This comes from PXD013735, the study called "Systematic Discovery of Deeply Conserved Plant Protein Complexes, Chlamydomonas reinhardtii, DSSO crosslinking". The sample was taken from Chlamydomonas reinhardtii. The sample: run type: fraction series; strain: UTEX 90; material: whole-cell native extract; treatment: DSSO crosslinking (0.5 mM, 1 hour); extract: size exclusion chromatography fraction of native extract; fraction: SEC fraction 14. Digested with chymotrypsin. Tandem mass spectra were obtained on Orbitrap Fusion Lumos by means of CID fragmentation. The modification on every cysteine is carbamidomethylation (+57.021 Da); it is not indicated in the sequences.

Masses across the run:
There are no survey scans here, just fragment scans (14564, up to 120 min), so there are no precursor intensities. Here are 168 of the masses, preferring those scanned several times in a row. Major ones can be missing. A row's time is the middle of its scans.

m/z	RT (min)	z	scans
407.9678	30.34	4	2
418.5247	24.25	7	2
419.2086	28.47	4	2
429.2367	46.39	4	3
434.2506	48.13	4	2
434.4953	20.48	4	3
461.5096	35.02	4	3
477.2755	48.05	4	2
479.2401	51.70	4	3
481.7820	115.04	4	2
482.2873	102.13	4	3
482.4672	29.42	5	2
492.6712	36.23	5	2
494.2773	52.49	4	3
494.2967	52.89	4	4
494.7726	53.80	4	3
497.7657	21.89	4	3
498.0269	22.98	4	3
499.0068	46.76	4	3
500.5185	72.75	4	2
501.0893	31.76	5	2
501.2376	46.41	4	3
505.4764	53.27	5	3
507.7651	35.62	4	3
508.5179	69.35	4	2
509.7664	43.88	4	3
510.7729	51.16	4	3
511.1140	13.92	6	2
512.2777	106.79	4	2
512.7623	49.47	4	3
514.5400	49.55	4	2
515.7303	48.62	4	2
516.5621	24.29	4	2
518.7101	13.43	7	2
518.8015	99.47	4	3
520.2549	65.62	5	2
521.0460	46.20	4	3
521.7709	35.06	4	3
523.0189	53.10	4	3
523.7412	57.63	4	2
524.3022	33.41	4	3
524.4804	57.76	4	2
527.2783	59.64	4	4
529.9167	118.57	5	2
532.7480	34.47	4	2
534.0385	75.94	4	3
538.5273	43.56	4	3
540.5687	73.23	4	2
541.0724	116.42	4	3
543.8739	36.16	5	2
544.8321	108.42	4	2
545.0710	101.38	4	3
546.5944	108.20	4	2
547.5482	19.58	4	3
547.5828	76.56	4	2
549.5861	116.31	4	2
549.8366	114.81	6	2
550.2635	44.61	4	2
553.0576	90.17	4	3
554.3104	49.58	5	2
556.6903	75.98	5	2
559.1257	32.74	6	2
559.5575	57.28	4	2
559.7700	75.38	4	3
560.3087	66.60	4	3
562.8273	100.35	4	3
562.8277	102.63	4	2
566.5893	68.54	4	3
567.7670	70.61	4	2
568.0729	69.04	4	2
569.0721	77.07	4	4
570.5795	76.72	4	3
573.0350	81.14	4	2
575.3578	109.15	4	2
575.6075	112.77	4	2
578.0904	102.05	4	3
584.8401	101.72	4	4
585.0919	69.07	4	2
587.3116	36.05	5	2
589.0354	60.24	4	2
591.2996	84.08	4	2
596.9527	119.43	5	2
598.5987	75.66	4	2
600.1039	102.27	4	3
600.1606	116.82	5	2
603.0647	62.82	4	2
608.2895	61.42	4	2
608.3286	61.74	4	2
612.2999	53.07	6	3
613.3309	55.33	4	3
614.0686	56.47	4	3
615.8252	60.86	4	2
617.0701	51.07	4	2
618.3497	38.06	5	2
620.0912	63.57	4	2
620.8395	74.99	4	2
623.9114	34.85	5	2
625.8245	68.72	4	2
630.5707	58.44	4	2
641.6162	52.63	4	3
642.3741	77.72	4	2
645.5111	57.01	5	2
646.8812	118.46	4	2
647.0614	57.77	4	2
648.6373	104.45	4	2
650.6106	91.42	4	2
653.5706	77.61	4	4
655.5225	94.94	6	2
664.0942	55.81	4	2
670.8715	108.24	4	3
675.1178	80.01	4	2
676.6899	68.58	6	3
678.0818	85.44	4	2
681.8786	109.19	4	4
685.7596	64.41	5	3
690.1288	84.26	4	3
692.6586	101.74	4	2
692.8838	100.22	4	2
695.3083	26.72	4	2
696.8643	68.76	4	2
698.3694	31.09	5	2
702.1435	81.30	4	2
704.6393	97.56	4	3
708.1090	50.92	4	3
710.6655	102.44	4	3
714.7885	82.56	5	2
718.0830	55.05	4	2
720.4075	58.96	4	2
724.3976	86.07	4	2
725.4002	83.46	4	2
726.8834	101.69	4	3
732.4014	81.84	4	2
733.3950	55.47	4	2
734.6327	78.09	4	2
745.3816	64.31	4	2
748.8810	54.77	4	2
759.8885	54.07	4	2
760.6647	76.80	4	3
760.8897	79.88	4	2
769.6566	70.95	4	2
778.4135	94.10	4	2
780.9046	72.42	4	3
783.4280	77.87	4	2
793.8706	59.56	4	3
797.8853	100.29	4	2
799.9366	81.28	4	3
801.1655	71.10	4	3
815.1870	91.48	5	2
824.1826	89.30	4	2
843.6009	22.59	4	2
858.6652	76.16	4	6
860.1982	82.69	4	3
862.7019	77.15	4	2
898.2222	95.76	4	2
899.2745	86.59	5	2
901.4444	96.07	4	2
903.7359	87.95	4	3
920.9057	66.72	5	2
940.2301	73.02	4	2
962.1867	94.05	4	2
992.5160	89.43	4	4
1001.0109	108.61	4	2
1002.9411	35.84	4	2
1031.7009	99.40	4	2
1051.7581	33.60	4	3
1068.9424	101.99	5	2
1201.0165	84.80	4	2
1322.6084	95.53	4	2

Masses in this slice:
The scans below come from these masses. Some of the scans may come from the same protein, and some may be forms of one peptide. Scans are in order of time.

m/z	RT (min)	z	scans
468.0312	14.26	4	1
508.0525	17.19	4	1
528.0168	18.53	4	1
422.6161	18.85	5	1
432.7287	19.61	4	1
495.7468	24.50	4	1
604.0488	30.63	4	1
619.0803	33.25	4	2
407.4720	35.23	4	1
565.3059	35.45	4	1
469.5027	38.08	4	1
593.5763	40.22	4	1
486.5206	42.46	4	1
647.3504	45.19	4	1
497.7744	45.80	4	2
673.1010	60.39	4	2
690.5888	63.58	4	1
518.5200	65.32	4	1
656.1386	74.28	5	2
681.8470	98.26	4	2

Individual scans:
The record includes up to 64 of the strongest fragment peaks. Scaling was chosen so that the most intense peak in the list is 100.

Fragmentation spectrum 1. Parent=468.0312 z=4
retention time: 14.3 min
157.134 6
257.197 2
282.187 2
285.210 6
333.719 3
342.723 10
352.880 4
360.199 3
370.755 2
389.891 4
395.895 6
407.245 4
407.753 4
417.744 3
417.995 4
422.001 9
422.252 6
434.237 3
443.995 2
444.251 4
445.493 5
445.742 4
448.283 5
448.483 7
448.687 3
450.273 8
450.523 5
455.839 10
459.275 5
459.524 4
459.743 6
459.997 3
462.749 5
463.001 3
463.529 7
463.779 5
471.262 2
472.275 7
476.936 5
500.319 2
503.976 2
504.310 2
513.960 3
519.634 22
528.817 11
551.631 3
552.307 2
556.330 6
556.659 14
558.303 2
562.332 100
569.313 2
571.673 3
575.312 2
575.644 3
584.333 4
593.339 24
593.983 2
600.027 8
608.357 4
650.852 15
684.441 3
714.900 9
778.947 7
Peak labels: 157.13 -> a2, 257.20 -> KK internal, 285.21 -> b5++, 333.72 -> b6-H2O++, 342.72 -> b6++, 352.88 -> y9+++, 360.20 -> y3, 395.90 -> y10+++, 407.25 -> b7++, 407.75 -> y7++, 422.00 -> y14++++, 422.25 -> y14++++ isotope, 434.24 -> y11+++, 450.27 -> y15++++, 450.52 -> y15++++ isotope, 463.53 -> prec-H2O++++, 463.78 -> prec-H2O++++ isotope, 471.26 -> y4-NH3, 472.28 -> y8++, 476.94 -> y12+++, 500.32 -> KKKD internal, 503.98 -> b13+++, 504.31 -> b13+++ isotope, 519.63 -> y13+++, 528.82 -> y9++, 562.33 -> y14+++, 584.33 -> y10-H2O++, 593.34 -> y10++, 600.03 -> y15+++, 650.85 -> y11++, 684.44 -> b6, 714.90 -> y12++, 778.95 -> y13++
Potential peptides:
1) AIKKKDEIERVAKANR | 0.99
From: Small ribosomal subunit protein uS7 domain-containing protein (CHLRE_06g290950v5, A0A2K3DQA6)

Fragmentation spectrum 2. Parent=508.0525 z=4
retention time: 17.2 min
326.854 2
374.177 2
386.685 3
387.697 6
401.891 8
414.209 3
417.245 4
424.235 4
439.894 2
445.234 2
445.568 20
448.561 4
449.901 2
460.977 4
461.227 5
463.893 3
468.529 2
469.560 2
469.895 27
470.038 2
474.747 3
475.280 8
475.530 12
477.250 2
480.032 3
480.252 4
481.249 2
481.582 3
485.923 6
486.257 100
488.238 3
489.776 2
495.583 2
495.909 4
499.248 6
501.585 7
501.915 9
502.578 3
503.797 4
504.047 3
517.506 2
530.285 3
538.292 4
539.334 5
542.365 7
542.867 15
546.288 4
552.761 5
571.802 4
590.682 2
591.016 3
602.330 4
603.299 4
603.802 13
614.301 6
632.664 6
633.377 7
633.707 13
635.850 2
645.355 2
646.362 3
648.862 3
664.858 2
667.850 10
Peak labels: no ion series assigned
Potential peptides: not identified

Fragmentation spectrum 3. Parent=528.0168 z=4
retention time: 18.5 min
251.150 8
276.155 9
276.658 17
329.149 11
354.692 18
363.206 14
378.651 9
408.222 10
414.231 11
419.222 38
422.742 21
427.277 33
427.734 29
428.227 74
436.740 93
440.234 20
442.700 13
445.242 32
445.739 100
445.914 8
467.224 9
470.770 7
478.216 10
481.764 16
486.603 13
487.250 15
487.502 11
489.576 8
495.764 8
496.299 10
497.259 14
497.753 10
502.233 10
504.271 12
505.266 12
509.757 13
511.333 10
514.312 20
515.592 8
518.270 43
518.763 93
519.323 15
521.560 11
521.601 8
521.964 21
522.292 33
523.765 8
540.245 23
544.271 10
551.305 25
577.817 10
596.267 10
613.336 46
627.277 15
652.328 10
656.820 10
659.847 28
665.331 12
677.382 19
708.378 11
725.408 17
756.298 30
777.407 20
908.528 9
Peak labels: 378.65 -> y5++, 442.70 -> y6++, 467.22 -> y3, 470.77 -> b8++, 478.22 -> y7++, 505.27 -> b13+++, 523.77 -> prec-NH3++++, 577.82 -> b10++, 596.27 -> y4, 613.34 -> b11++, 677.38 -> b12++, 756.30 -> y5
Potential peptides:
1) SKRRVSPEDVAKCEERY | 0.90
From: S1 motif domain-containing protein (CHLRE_12g490000v5, A0A2K3D261)

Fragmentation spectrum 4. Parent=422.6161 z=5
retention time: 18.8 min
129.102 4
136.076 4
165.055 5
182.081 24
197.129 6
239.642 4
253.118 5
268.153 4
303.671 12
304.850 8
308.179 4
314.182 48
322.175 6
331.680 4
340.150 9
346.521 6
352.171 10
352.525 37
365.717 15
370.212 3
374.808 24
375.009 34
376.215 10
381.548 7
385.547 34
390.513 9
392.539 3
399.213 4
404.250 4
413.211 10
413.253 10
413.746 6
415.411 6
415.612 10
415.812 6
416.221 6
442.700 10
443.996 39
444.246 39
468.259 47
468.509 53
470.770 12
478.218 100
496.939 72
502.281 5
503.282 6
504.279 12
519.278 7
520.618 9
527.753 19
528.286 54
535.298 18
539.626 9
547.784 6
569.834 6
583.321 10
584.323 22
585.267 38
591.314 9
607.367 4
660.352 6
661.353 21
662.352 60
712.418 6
Same neutral mass as scan 3, at another charge and at about the same time. The peaks in common include scan 3's b8++, y6++ and y7++.
Peak labels: 136.08 -> imm. Y, 182.08 -> y1, 314.18 -> b8+++, 352.17 -> y8+++, 352.53 -> b9+++, 385.55 -> b10+++, 390.51 -> y9+++, 442.70 -> y6++, 470.77 -> b8++, 478.22 -> y7++, 519.28 -> b9-H2O++, 527.75 -> y8++, 528.29 -> b9++, 585.27 -> y9++
Potential peptides:
1) SKRRVSPEDVAKCEERY | 0.90
From: S1 motif domain-containing protein (CHLRE_12g490000v5, A0A2K3D261)

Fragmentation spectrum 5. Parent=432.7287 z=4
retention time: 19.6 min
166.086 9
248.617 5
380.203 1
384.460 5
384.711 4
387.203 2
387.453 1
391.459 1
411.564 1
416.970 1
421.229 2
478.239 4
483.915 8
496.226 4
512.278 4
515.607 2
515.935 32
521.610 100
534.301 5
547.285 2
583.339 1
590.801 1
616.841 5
Peak labels: 166.09 -> y1, 248.62 -> b4++, 411.56 -> y12+++, 483.92 -> b14+++, 496.23 -> b4, 521.61 -> b15+++, 616.84 -> y12++
Potential peptides:
1) SHRDPSARKSGVGNIF | 0.60
From: Polyadenylate-binding protein (CHLRE_01g039300v5, A0A2K3E7A5), if the peptide is right

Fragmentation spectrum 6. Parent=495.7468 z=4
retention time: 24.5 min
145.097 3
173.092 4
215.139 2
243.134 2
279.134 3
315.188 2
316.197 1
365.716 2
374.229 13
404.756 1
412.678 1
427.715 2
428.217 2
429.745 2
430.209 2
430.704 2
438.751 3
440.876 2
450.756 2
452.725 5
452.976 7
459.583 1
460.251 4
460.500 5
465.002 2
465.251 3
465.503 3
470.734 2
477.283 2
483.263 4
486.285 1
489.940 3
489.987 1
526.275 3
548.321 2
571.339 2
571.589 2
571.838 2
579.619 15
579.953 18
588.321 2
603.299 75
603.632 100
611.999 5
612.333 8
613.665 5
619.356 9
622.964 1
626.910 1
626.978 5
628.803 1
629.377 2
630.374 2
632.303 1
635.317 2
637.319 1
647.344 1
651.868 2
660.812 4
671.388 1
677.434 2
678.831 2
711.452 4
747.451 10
Peak labels: 145.10 -> a2, 173.09 -> b2, 316.20 -> y6++, 452.73 -> y16++++, 452.98 -> y16++++ isotope, 459.58 -> y12+++, 483.26 -> y13+++, 526.28 -> y14+++, 579.62 -> y15+++, 579.95 -> y15+++ isotope, 603.30 -> y16+++, 603.63 -> y16+++ isotope, 626.98 -> y17+++
Potential peptides:
1) TAACEACQKSIEASRGKL | 0.65
From: S1 motif domain-containing protein (CHLRE_12g490000v5, A0A2K3D261), if the peptide is right

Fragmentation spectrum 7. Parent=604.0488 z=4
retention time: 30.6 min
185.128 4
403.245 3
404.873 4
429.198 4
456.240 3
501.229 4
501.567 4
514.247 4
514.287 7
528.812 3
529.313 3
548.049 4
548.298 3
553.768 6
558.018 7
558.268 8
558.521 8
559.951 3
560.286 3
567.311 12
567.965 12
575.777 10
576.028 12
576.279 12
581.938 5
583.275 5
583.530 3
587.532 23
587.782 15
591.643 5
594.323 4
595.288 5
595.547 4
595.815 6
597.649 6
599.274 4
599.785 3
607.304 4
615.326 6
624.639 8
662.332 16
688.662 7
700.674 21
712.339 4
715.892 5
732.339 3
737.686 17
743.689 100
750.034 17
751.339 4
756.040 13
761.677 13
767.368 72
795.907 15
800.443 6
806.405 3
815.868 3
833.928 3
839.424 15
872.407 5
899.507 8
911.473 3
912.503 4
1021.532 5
Peak labels: 185.13 -> b2, 404.87 -> y11+++, 429.20 -> b4, 501.23 -> y13+++, 501.57 -> y13+++ isotope, 514.25 -> y9++, 558.02 -> y19++++, 558.27 -> y19++++ isotope, 558.52 -> y19++++ 2nd isotope, 575.78 -> y20++++, 576.03 -> y20++++ isotope, 576.28 -> y20++++ 2nd isotope, 581.94 -> y15+++, 624.64 -> y16+++, 662.33 -> y17+++, 700.67 -> y18+++, 743.69 -> y19+++, 750.03 -> b20+++, 751.34 -> y13++, 767.37 -> y20+++, 815.87 -> y14++, 872.41 -> y15++, 912.50 -> b8
Potential peptides:
1) IAEDIKIECEGKTAKECGSKF | 0.99
From: Photosystem I reaction center subunit N, chloroplastic (psaN, Q9AXJ2)

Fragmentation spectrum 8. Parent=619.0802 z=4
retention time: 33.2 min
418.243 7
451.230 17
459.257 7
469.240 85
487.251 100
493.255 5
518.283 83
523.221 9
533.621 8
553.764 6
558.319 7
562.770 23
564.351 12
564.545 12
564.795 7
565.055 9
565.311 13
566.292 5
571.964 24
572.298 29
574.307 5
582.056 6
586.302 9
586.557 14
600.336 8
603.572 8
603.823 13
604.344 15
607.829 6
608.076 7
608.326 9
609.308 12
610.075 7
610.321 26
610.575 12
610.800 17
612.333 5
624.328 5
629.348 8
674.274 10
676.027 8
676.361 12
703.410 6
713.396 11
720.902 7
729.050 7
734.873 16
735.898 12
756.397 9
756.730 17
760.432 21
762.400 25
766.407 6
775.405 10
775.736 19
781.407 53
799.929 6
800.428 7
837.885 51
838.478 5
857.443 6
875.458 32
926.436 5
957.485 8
Peak labels: 469.24 -> b4-NH3, 487.25 -> QEKT internal, 493.26 -> y10-H2O++, 533.62 -> b14+++, 571.96 -> b15+++, 572.30 -> b15+++ isotope, 604.34 -> y6, 676.03 -> b18+++, 676.36 -> b18+++ isotope, 703.41 -> y7, 735.90 -> b13++, 760.43 -> y8, 762.40 -> b21+++, 766.41 -> y15++, 781.41 -> b22+++, 799.93 -> b14++, 800.43 -> b14++ isotope, 857.44 -> b15++, 875.46 -> y9
Potential peptides:
1) TDRIKEAQEKTGLQDGVRTGTGL | 0.90
From: CoA carboxyltransferase N-terminal domain-containing protein (CHLRE_12g484000v5, A0A2K3D1L8)

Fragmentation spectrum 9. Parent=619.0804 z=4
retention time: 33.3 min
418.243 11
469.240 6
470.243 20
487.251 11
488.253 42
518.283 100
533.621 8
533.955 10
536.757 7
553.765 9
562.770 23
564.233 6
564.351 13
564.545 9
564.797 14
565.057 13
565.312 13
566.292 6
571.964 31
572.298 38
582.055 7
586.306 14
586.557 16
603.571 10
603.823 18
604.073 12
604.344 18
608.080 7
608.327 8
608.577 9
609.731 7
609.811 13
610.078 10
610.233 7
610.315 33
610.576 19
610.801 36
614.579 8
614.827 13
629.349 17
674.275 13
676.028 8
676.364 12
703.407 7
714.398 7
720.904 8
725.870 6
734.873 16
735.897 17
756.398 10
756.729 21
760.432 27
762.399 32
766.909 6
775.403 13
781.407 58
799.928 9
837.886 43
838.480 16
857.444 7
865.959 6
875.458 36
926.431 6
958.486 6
The same precursor as scan 8 and at about the same time. The peaks in common include that scan's b15+++, b18+++, b21+++, b22+++, y6, y7, y8 and y9.
Peak labels: 469.24 -> b4-NH3, 487.25 -> QEKT internal, 533.62 -> b14+++, 533.96 -> b14+++ isotope, 571.96 -> b15+++, 572.30 -> b15+++ isotope, 604.34 -> y6, 614.58 -> prec-H2O++++, 614.83 -> prec-NH3++++, 676.03 -> b18+++, 676.36 -> b18+++ isotope, 703.41 -> y7, 735.90 -> b13++, 760.43 -> y8, 762.40 -> b21+++, 781.41 -> b22+++, 799.93 -> b14++, 857.44 -> b15++, 865.96 -> y17++, 875.46 -> y9
Potential peptides:
1) TDRIKEAQEKTGLQDGVRTGTGL | 0.90
From: CoA carboxyltransferase N-terminal domain-containing protein (CHLRE_12g484000v5, A0A2K3D1L8)

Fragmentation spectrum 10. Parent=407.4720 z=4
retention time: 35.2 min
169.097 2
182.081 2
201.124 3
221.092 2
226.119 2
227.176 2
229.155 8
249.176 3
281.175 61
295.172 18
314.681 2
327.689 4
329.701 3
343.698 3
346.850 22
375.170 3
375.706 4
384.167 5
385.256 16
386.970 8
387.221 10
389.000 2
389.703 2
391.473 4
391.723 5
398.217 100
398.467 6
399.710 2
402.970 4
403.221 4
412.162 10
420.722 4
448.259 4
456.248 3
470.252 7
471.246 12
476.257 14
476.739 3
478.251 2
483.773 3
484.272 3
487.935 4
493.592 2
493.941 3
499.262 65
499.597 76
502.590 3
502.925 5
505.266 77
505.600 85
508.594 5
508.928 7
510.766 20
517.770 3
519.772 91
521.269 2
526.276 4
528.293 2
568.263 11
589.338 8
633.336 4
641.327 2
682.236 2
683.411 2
Peak labels: 201.12 -> b2, 295.17 -> b5++, 327.69 -> y5++, 343.70 -> b6++, 346.85 -> y9+++, 391.47 -> prec-CH4SO++++, 391.72 -> prec-CH4SO++++ isotope, 402.97 -> prec-H2O++++, 403.22 -> prec-H2O++++ isotope, 420.72 -> y7++, 448.26 -> a4, 471.25 -> y8++, 476.26 -> b4, 478.25 -> b9-H2O++, 487.94 -> b13+++, 505.27 -> y13+++, 505.60 -> y13+++ isotope, 510.77 -> y9-H2O++, 519.77 -> y9++, 526.28 -> y4, 589.34 -> b5
Potential peptides:
1) ISKM[Oxidation]IPTADKGRFF | 0.99
From: Elongation factor Tu, chloroplastic (CHLRE_12g516200v5, A8JHX9)

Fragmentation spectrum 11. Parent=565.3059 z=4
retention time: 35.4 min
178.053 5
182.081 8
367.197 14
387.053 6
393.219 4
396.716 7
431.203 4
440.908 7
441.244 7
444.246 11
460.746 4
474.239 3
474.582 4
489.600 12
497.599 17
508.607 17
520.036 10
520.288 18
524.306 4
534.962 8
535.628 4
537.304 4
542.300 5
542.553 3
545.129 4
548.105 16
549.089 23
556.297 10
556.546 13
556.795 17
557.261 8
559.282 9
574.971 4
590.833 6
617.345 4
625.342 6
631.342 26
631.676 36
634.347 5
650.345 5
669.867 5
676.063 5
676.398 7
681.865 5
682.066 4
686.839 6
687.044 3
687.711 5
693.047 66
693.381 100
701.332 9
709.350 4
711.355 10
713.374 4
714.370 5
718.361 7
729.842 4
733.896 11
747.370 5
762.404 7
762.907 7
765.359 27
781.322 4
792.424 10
Peak labels: 182.08 -> y1, 367.20 -> y3, 396.72 -> y8++, 460.75 -> y9++, 489.60 -> b14+++, 508.61 -> b15+++, 537.30 -> y5, 556.30 -> RDQR internal, 590.83 -> b11++, 625.34 -> b12-H2O++, 631.34 -> b19+++, 631.68 -> b19+++ isotope, 634.35 -> b12++, 650.35 -> b20+++, 669.87 -> b13++, 693.05 -> b21+++, 693.38 -> b21+++ isotope, 733.90 -> b14++, 762.40 -> b15++, 762.91 -> b15++ isotope, 792.42 -> y8
Potential peptides:
1) VRDQRLGANVASAQGPTGLGKY | 0.90
From: Photosystem II CP43 reaction center protein (psbC, P10898)

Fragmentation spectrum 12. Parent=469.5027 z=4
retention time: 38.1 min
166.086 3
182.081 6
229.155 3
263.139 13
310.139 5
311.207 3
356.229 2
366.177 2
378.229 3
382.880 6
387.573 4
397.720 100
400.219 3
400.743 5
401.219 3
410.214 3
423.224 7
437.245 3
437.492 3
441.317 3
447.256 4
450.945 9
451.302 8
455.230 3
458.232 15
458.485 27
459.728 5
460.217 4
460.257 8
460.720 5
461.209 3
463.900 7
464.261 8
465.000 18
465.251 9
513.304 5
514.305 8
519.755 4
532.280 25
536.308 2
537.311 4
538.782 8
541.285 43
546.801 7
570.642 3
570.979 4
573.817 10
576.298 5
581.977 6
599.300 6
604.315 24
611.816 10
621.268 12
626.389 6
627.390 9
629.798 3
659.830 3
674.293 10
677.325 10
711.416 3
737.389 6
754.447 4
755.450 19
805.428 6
Peak labels: 166.09 -> y1, 263.14 -> b5++, 397.72 -> y6++, 410.21 -> b4-H2O, 437.25 -> y15++++, 437.49 -> y15++++ isotope, 455.23 -> y7++, 465.00 -> prec-H2O++++, 465.25 -> prec-NH3++++, 519.76 -> y8++, 532.28 -> b10-H2O++, 541.29 -> b10++, 570.64 -> b15+++, 570.98 -> b15+++ isotope, 576.30 -> y9++, 611.82 -> y10++
Potential peptides:
1) EARAPKAIEDAKRCLF | 0.90
From: Ribosome production factor 2 homolog (CHLRE_03g197000v5, A8IWU0)

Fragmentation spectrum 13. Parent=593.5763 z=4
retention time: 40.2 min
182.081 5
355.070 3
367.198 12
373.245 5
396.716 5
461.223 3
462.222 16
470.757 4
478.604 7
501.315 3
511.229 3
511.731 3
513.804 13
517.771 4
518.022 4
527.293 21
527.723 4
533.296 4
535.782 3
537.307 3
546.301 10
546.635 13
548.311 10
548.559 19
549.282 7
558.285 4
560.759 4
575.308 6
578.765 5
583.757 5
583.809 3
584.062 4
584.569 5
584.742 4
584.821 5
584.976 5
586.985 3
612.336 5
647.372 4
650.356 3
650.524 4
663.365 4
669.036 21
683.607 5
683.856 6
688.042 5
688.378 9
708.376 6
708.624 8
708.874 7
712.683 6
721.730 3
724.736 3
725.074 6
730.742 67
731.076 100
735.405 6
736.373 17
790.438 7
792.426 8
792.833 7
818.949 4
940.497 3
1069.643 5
Against scan 11, the neutral mass is about 113.08 Da heavier. Recurring here: that scan's y1, y3, y5, y8 and y8++. Shifted by that mass, divided by the ion's charge: scan 11's b11++ to 647.37 (b12++ here), b14++ to 790.44 (b15++ here), b14+++ to 527.29 (b15+++ here), b15++ to 818.95 (b16++ here), b15+++ to 546.30 (b16+++ here).
Peak labels: 182.08 -> y1, 367.20 -> y3, 396.72 -> y8++, 527.29 -> b15+++, 537.31 -> y5, 546.30 -> b16+++, 546.64 -> b16+++ isotope, 647.37 -> b12++, 669.04 -> b20+++, 688.04 -> b21+++, 688.38 -> b21+++ isotope, 730.74 -> b22+++, 731.08 -> b22+++ isotope, 735.41 -> y7, 790.44 -> b15++, 792.43 -> y8, 818.95 -> b16++
Potential peptides:
1) LVRDQRLGANVASAQGPTGLGKY | 0.90
From: Photosystem II CP43 reaction center protein (psbC, P10898)

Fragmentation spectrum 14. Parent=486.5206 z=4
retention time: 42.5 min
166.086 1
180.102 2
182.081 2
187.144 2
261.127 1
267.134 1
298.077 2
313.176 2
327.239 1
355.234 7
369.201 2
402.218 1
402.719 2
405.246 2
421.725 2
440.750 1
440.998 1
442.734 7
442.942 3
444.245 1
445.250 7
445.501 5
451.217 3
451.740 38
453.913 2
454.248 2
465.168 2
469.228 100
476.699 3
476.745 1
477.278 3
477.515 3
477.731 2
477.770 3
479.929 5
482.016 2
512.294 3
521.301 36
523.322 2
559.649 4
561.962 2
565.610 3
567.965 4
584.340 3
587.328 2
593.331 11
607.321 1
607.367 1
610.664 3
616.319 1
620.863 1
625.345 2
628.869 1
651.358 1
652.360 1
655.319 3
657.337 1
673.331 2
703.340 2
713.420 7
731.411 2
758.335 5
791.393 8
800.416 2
Peak labels: 166.09 -> y1, 267.13 -> y2, 442.73 -> y8-H2O++, 451.74 -> y8++, 453.91 -> y12+++, 454.25 -> y12+++ isotope, 482.02 -> prec-H2O++++, 512.29 -> b9-H2O++, 521.30 -> b9++, 559.65 -> b15+++, 567.97 -> y15+++, 584.34 -> b5, 593.33 -> b16+++, 610.66 -> y16+++, 616.32 -> y11++, 620.86 -> b11++, 703.34 -> y6
Potential peptides:
1) IKNLDKTIDAKALHDTF | 0.99
From: Polyadenylate-binding protein (CHLRE_01g039300v5, A0A2K3E7A5)

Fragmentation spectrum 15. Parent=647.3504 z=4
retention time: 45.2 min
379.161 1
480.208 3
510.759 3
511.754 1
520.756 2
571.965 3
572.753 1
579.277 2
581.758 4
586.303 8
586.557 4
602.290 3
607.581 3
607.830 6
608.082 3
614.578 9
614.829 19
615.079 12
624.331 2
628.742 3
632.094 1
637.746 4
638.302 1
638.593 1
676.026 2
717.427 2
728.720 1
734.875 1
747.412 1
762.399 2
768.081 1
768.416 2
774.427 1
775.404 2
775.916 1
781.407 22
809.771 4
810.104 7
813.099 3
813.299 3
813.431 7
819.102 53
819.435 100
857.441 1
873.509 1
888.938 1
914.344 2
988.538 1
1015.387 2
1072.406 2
Relative to scan 9, this peptide measures about 113.08 Da heavier. Shared peaks include scan 9's b15++, b15+++, b18+++, b21+++ and b22+++. Moved by the same mass: that scan's y6 to 717.43 (y7 here), y8 to 873.51 (y9 here), y9 to 988.54 (y10 here).
Peak labels: 571.97 -> b15+++, 676.03 -> b18+++, 717.43 -> y7, 728.72 -> b20+++, 762.40 -> b21+++, 781.41 -> b22+++, 819.10 -> b23+++, 819.44 -> b23+++ isotope, 857.44 -> b15++, 873.51 -> y9, 988.54 -> y10
Potential peptides:
1) TDRIKEAQEKTGLQDGVRTGTGLL | 0.90
From: CoA carboxyltransferase N-terminal domain-containing protein (CHLRE_12g484000v5, A0A2K3D1L8)

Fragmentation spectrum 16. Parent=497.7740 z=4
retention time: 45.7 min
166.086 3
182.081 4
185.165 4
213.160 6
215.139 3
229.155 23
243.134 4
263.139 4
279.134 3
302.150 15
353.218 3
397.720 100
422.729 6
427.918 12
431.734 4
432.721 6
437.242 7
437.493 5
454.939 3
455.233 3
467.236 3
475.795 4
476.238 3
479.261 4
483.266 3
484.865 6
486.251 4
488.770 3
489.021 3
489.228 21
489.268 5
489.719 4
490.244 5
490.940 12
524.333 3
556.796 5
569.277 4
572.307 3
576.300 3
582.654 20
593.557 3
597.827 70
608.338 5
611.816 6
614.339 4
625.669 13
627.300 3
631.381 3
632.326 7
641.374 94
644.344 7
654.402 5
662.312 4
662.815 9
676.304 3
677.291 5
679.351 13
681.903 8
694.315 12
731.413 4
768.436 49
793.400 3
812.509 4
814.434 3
Against scan 12, this peptide measures about 113.09 Da heavier. Recurring here: that scan's y1, y6++, y7++, y9++, y10++ and y15++++. Shifted by that mass, divided by the ion's charge: scan 12's b10++ to 597.83 (b11++ here), b15+++ to 608.34 (b16+++ here).
Peak labels: 166.09 -> y1, 215.14 -> a2, 243.13 -> b2, 397.72 -> y6++, 437.24 -> y15++++, 437.49 -> y15++++ isotope, 455.23 -> y7++, 475.80 -> b9++, 483.27 -> y12+++, 576.30 -> y9++, 582.65 -> y15+++, 597.83 -> b11++, 608.34 -> b16+++, 611.82 -> y10++, 625.67 -> y16+++
Potential peptides:
1) LEARAPKAIEDAKRCLF | 0.99
From: Ribosome production factor 2 homolog (CHLRE_03g197000v5, A8IWU0)

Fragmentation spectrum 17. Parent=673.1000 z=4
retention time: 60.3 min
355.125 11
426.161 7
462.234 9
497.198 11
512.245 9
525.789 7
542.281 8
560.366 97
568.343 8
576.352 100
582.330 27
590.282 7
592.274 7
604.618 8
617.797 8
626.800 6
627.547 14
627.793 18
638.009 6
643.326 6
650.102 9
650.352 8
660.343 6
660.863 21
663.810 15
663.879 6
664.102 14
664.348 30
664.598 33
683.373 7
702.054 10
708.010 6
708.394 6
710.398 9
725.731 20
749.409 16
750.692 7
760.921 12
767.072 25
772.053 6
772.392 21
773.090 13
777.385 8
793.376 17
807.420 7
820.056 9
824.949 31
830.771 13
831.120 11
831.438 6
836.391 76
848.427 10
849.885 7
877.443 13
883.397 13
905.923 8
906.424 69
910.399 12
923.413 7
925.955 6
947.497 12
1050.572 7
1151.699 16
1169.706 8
Peak labels: 355.13 -> b3-H2O, 426.16 -> b4-H2O, 497.20 -> b5-H2O, 512.25 -> b10-H2O++, 626.80 -> b12-H2O++, 660.86 -> y11++, 702.05 -> y18+++, 708.39 -> y6, 710.40 -> y12++, 725.73 -> y19+++, 749.41 -> y20+++, 760.92 -> y13++, 773.09 -> y21+++, 824.95 -> y14++, 910.40 -> b9-H2O, 925.96 -> b17-H2O++
Potential peptides:
1) EDQAAADRAIQTVNQKEIEGKIVY | 0.90
From: Polyadenylate-binding protein (CHLRE_01g039300v5, A0A2K3E7A5)

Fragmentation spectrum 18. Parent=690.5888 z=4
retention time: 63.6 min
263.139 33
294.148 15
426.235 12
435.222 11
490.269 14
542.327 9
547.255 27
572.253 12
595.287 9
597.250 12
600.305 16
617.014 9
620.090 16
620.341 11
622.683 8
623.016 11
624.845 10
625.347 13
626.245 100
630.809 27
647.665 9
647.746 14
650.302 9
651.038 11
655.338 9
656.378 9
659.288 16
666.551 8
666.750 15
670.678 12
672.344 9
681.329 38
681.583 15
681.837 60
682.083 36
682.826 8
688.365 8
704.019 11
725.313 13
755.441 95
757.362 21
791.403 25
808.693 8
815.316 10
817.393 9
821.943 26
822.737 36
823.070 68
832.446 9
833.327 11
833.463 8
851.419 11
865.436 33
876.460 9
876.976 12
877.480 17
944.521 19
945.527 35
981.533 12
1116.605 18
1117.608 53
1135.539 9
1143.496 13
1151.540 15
Peak labels: 294.15 -> y2, 490.27 -> y4, 650.30 -> y5, 704.02 -> b20+++, 757.36 -> b21+++, 822.74 -> b23+++, 823.07 -> b23+++ isotope, 832.45 -> b16++, 865.44 -> b24+++, 1135.54 -> b21++
Potential peptides:
1) DGIEHIKSAIRAAEATSTEECPVKM[Oxidation] | 0.60
From: S1 motif domain-containing protein (CHLRE_12g490000v5, A0A2K3D261), if the peptide is right

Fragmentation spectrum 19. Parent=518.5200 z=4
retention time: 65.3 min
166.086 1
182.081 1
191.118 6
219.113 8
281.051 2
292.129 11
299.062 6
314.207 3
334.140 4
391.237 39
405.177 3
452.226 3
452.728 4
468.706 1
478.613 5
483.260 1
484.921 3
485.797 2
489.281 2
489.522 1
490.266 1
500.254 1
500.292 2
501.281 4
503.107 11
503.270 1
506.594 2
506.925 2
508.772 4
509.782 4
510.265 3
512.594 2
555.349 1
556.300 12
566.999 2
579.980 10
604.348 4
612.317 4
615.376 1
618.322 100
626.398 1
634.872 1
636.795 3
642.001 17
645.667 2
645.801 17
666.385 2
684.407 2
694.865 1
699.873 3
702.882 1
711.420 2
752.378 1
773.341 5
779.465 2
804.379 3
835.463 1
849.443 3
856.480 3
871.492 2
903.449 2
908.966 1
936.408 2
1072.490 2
Peak labels: 191.12 -> a2, 219.11 -> b2, 334.14 -> b3, 391.24 -> y7++, 405.18 -> b4, 484.92 -> y13+++, 500.25 -> b5-H2O, 556.30 -> y15+++, 579.98 -> y16+++, 618.32 -> y17+++, 636.80 -> b12-H2O++, 642.00 -> y18+++, 645.80 -> b12++, 908.97 -> b17++
Potential peptides:
1) FADALTAEAERDSRIVAVH | 0.90
From: 1-deoxy-D-xylulose-5-phosphate synthase (dxs, O81954)

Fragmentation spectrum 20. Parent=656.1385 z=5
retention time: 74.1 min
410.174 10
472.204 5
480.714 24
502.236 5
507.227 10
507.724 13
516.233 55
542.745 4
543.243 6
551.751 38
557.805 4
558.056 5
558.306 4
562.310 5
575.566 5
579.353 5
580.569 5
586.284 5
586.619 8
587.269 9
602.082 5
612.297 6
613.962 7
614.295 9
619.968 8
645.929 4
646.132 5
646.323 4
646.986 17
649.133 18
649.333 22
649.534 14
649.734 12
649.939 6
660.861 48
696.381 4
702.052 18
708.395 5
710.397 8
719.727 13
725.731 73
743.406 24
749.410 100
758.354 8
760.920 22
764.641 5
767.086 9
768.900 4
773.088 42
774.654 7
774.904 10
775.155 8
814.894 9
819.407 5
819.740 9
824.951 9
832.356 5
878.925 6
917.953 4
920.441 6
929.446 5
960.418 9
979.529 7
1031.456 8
Compared with scan 17, this peptide measures about 587.29 Da heavier. Recurring here: scan 17's y11++, y12++, y13++, y14++, y18+++, y19+++, y20+++ and y21+++.
Peak labels: 472.20 -> b8-NH3++, 480.71 -> b8++, 507.23 -> b9-H2O++, 507.72 -> b9-NH3++, 516.23 -> b9++, 542.75 -> b10-H2O++, 543.24 -> b10-NH3++, 551.75 -> b10++, 579.35 -> y5, 586.28 -> b16+++, 586.62 -> b16+++ isotope, 587.27 -> b11++, 619.97 -> b17+++, 660.86 -> y11++, 702.05 -> y18+++, 708.40 -> y6, 710.40 -> y12++, 725.73 -> y19+++, 749.41 -> y20+++, 758.35 -> b14++, 760.92 -> y13++, 773.09 -> y21+++, 814.89 -> b15++, 819.41 -> b22+++, 819.74 -> b22+++ isotope, 824.95 -> y14++, 832.36 -> b7, 878.93 -> b16++, 920.44 -> b17-H2O++, 929.45 -> b17++, 960.42 -> b8, 1031.46 -> b9
Potential peptides:
1) GFVHFEDQAAADRAIQTVNQKEIEGKIVY | 0.90
From: Polyadenylate-binding protein (CHLRE_01g039300v5, A0A2K3E7A5)

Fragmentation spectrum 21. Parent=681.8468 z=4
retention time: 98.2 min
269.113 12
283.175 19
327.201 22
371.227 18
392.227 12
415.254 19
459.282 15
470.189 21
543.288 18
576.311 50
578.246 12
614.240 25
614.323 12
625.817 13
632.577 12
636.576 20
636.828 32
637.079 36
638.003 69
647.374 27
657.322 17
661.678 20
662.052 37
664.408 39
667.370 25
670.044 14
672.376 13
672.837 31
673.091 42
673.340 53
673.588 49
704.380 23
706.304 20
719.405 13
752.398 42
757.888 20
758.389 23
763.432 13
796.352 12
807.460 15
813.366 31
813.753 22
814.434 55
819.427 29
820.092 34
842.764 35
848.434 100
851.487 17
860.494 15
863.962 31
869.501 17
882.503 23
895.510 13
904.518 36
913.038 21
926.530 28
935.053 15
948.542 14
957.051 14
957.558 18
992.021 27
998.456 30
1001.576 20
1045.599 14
Peak labels: 269.11 -> y2, 327.20 -> LVN internal, 470.19 -> y4, 543.29 -> b14+++, 576.31 -> b15+++, 614.24 -> y6, 614.32 -> b16+++, 638.00 -> b17+++, 661.68 -> b18+++, 704.38 -> b19+++, 752.40 -> b21+++, 757.89 -> b13++, 758.39 -> b13++ isotope, 796.35 -> y8-NH3, 813.37 -> y8, 814.43 -> b14++, 819.43 -> b23+++, 848.43 -> b24+++, 863.96 -> b15++, 992.02 -> b18++, 998.46 -> y10
Potential peptides:
1) RNIKTIAECLADELVNAAKGSSNSY | 0.90
From: Small ribosomal subunit protein uS7 domain-containing protein (CHLRE_06g290950v5, A0A2K3DQA6)

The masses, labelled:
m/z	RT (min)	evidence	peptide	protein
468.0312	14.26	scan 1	AIKKKDEIERVAKANR	Small ribosomal subunit protein uS7 domain-containing protein (A0A2K3DQA6)
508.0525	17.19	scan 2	unknown	-
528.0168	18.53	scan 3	SKRRVSPEDVAKCEERY	S1 motif domain-containing protein (A0A2K3D261)
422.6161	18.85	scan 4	SKRRVSPEDVAKCEERY	S1 motif domain-containing protein (A0A2K3D261)
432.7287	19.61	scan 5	SHRDPSARKSGVGNIF (uncertain)	Polyadenylate-binding protein (A0A2K3E7A5), if the peptide is right
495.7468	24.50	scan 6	TAACEACQKSIEASRGKL (uncertain)	S1 motif domain-containing protein (A0A2K3D261), if the peptide is right
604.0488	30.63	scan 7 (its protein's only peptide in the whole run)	IAEDIKIECEGKTAKECGSKF	psaN (rests on one peptide)
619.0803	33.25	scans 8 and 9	TDRIKEAQEKTGLQDGVRTGTGL	CoA carboxyltransferase N-terminal domain-containing protein (A0A2K3D1L8)
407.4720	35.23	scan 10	ISKM[Oxidation]IPTADKGRFF	Elongation factor Tu, chloroplastic (A8JHX9)
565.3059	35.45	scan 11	VRDQRLGANVASAQGPTGLGKY	psbC
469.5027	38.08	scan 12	EARAPKAIEDAKRCLF	Ribosome production factor 2 homolog (A8IWU0)
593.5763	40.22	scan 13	LVRDQRLGANVASAQGPTGLGKY	psbC
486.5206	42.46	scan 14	IKNLDKTIDAKALHDTF	Polyadenylate-binding protein (A0A2K3E7A5)
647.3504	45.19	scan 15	TDRIKEAQEKTGLQDGVRTGTGLL	CoA carboxyltransferase N-terminal domain-containing protein (A0A2K3D1L8)
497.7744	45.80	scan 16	LEARAPKAIEDAKRCLF	Ribosome production factor 2 homolog (A8IWU0)
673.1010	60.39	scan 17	EDQAAADRAIQTVNQKEIEGKIVY	Polyadenylate-binding protein (A0A2K3E7A5)
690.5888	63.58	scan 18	DGIEHIKSAIRAAEATSTEECPVKM[Oxidation] (uncertain)	S1 motif domain-containing protein (A0A2K3D261), if the peptide is right
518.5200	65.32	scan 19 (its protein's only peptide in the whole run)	FADALTAEAERDSRIVAVH	dxs (rests on one peptide)
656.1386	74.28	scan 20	GFVHFEDQAAADRAIQTVNQKEIEGKIVY	Polyadenylate-binding protein (A0A2K3E7A5)
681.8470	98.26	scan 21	RNIKTIAECLADELVNAAKGSSNSY	Small ribosomal subunit protein uS7 domain-containing protein (A0A2K3DQA6)

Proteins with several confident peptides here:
- Scans 1 and 21: 2 peptides of Small ribosomal subunit protein uS7 domain-containing protein (CHLRE_06g290950v5, A0A2K3DQA6). These scans cover residues 153-193 of its 193 residues.
- Scans 8, 9 and 15: 2 peptides of CoA carboxyltransferase N-terminal domain-containing protein (CHLRE_12g484000v5, A0A2K3D1L8). These scans cover residues 137-160 of its 455 residues.
- Scans 11 and 13: 2 peptides of Photosystem II CP43 reaction center protein (psbC, P10898). These scans cover residues 306-328 of its 461 residues.
- Scans 12 and 16: 2 peptides of Ribosome production factor 2 homolog (CHLRE_03g197000v5, A8IWU0). These scans cover residues 28-44 of its 330 residues.
- Scans 14, 17 and 20: 3 peptides of Polyadenylate-binding protein (CHLRE_01g039300v5, A0A2K3E7A5). These scans cover residues 118-134 and 157-185 of its 657 residues. Scan 5 may belong here too.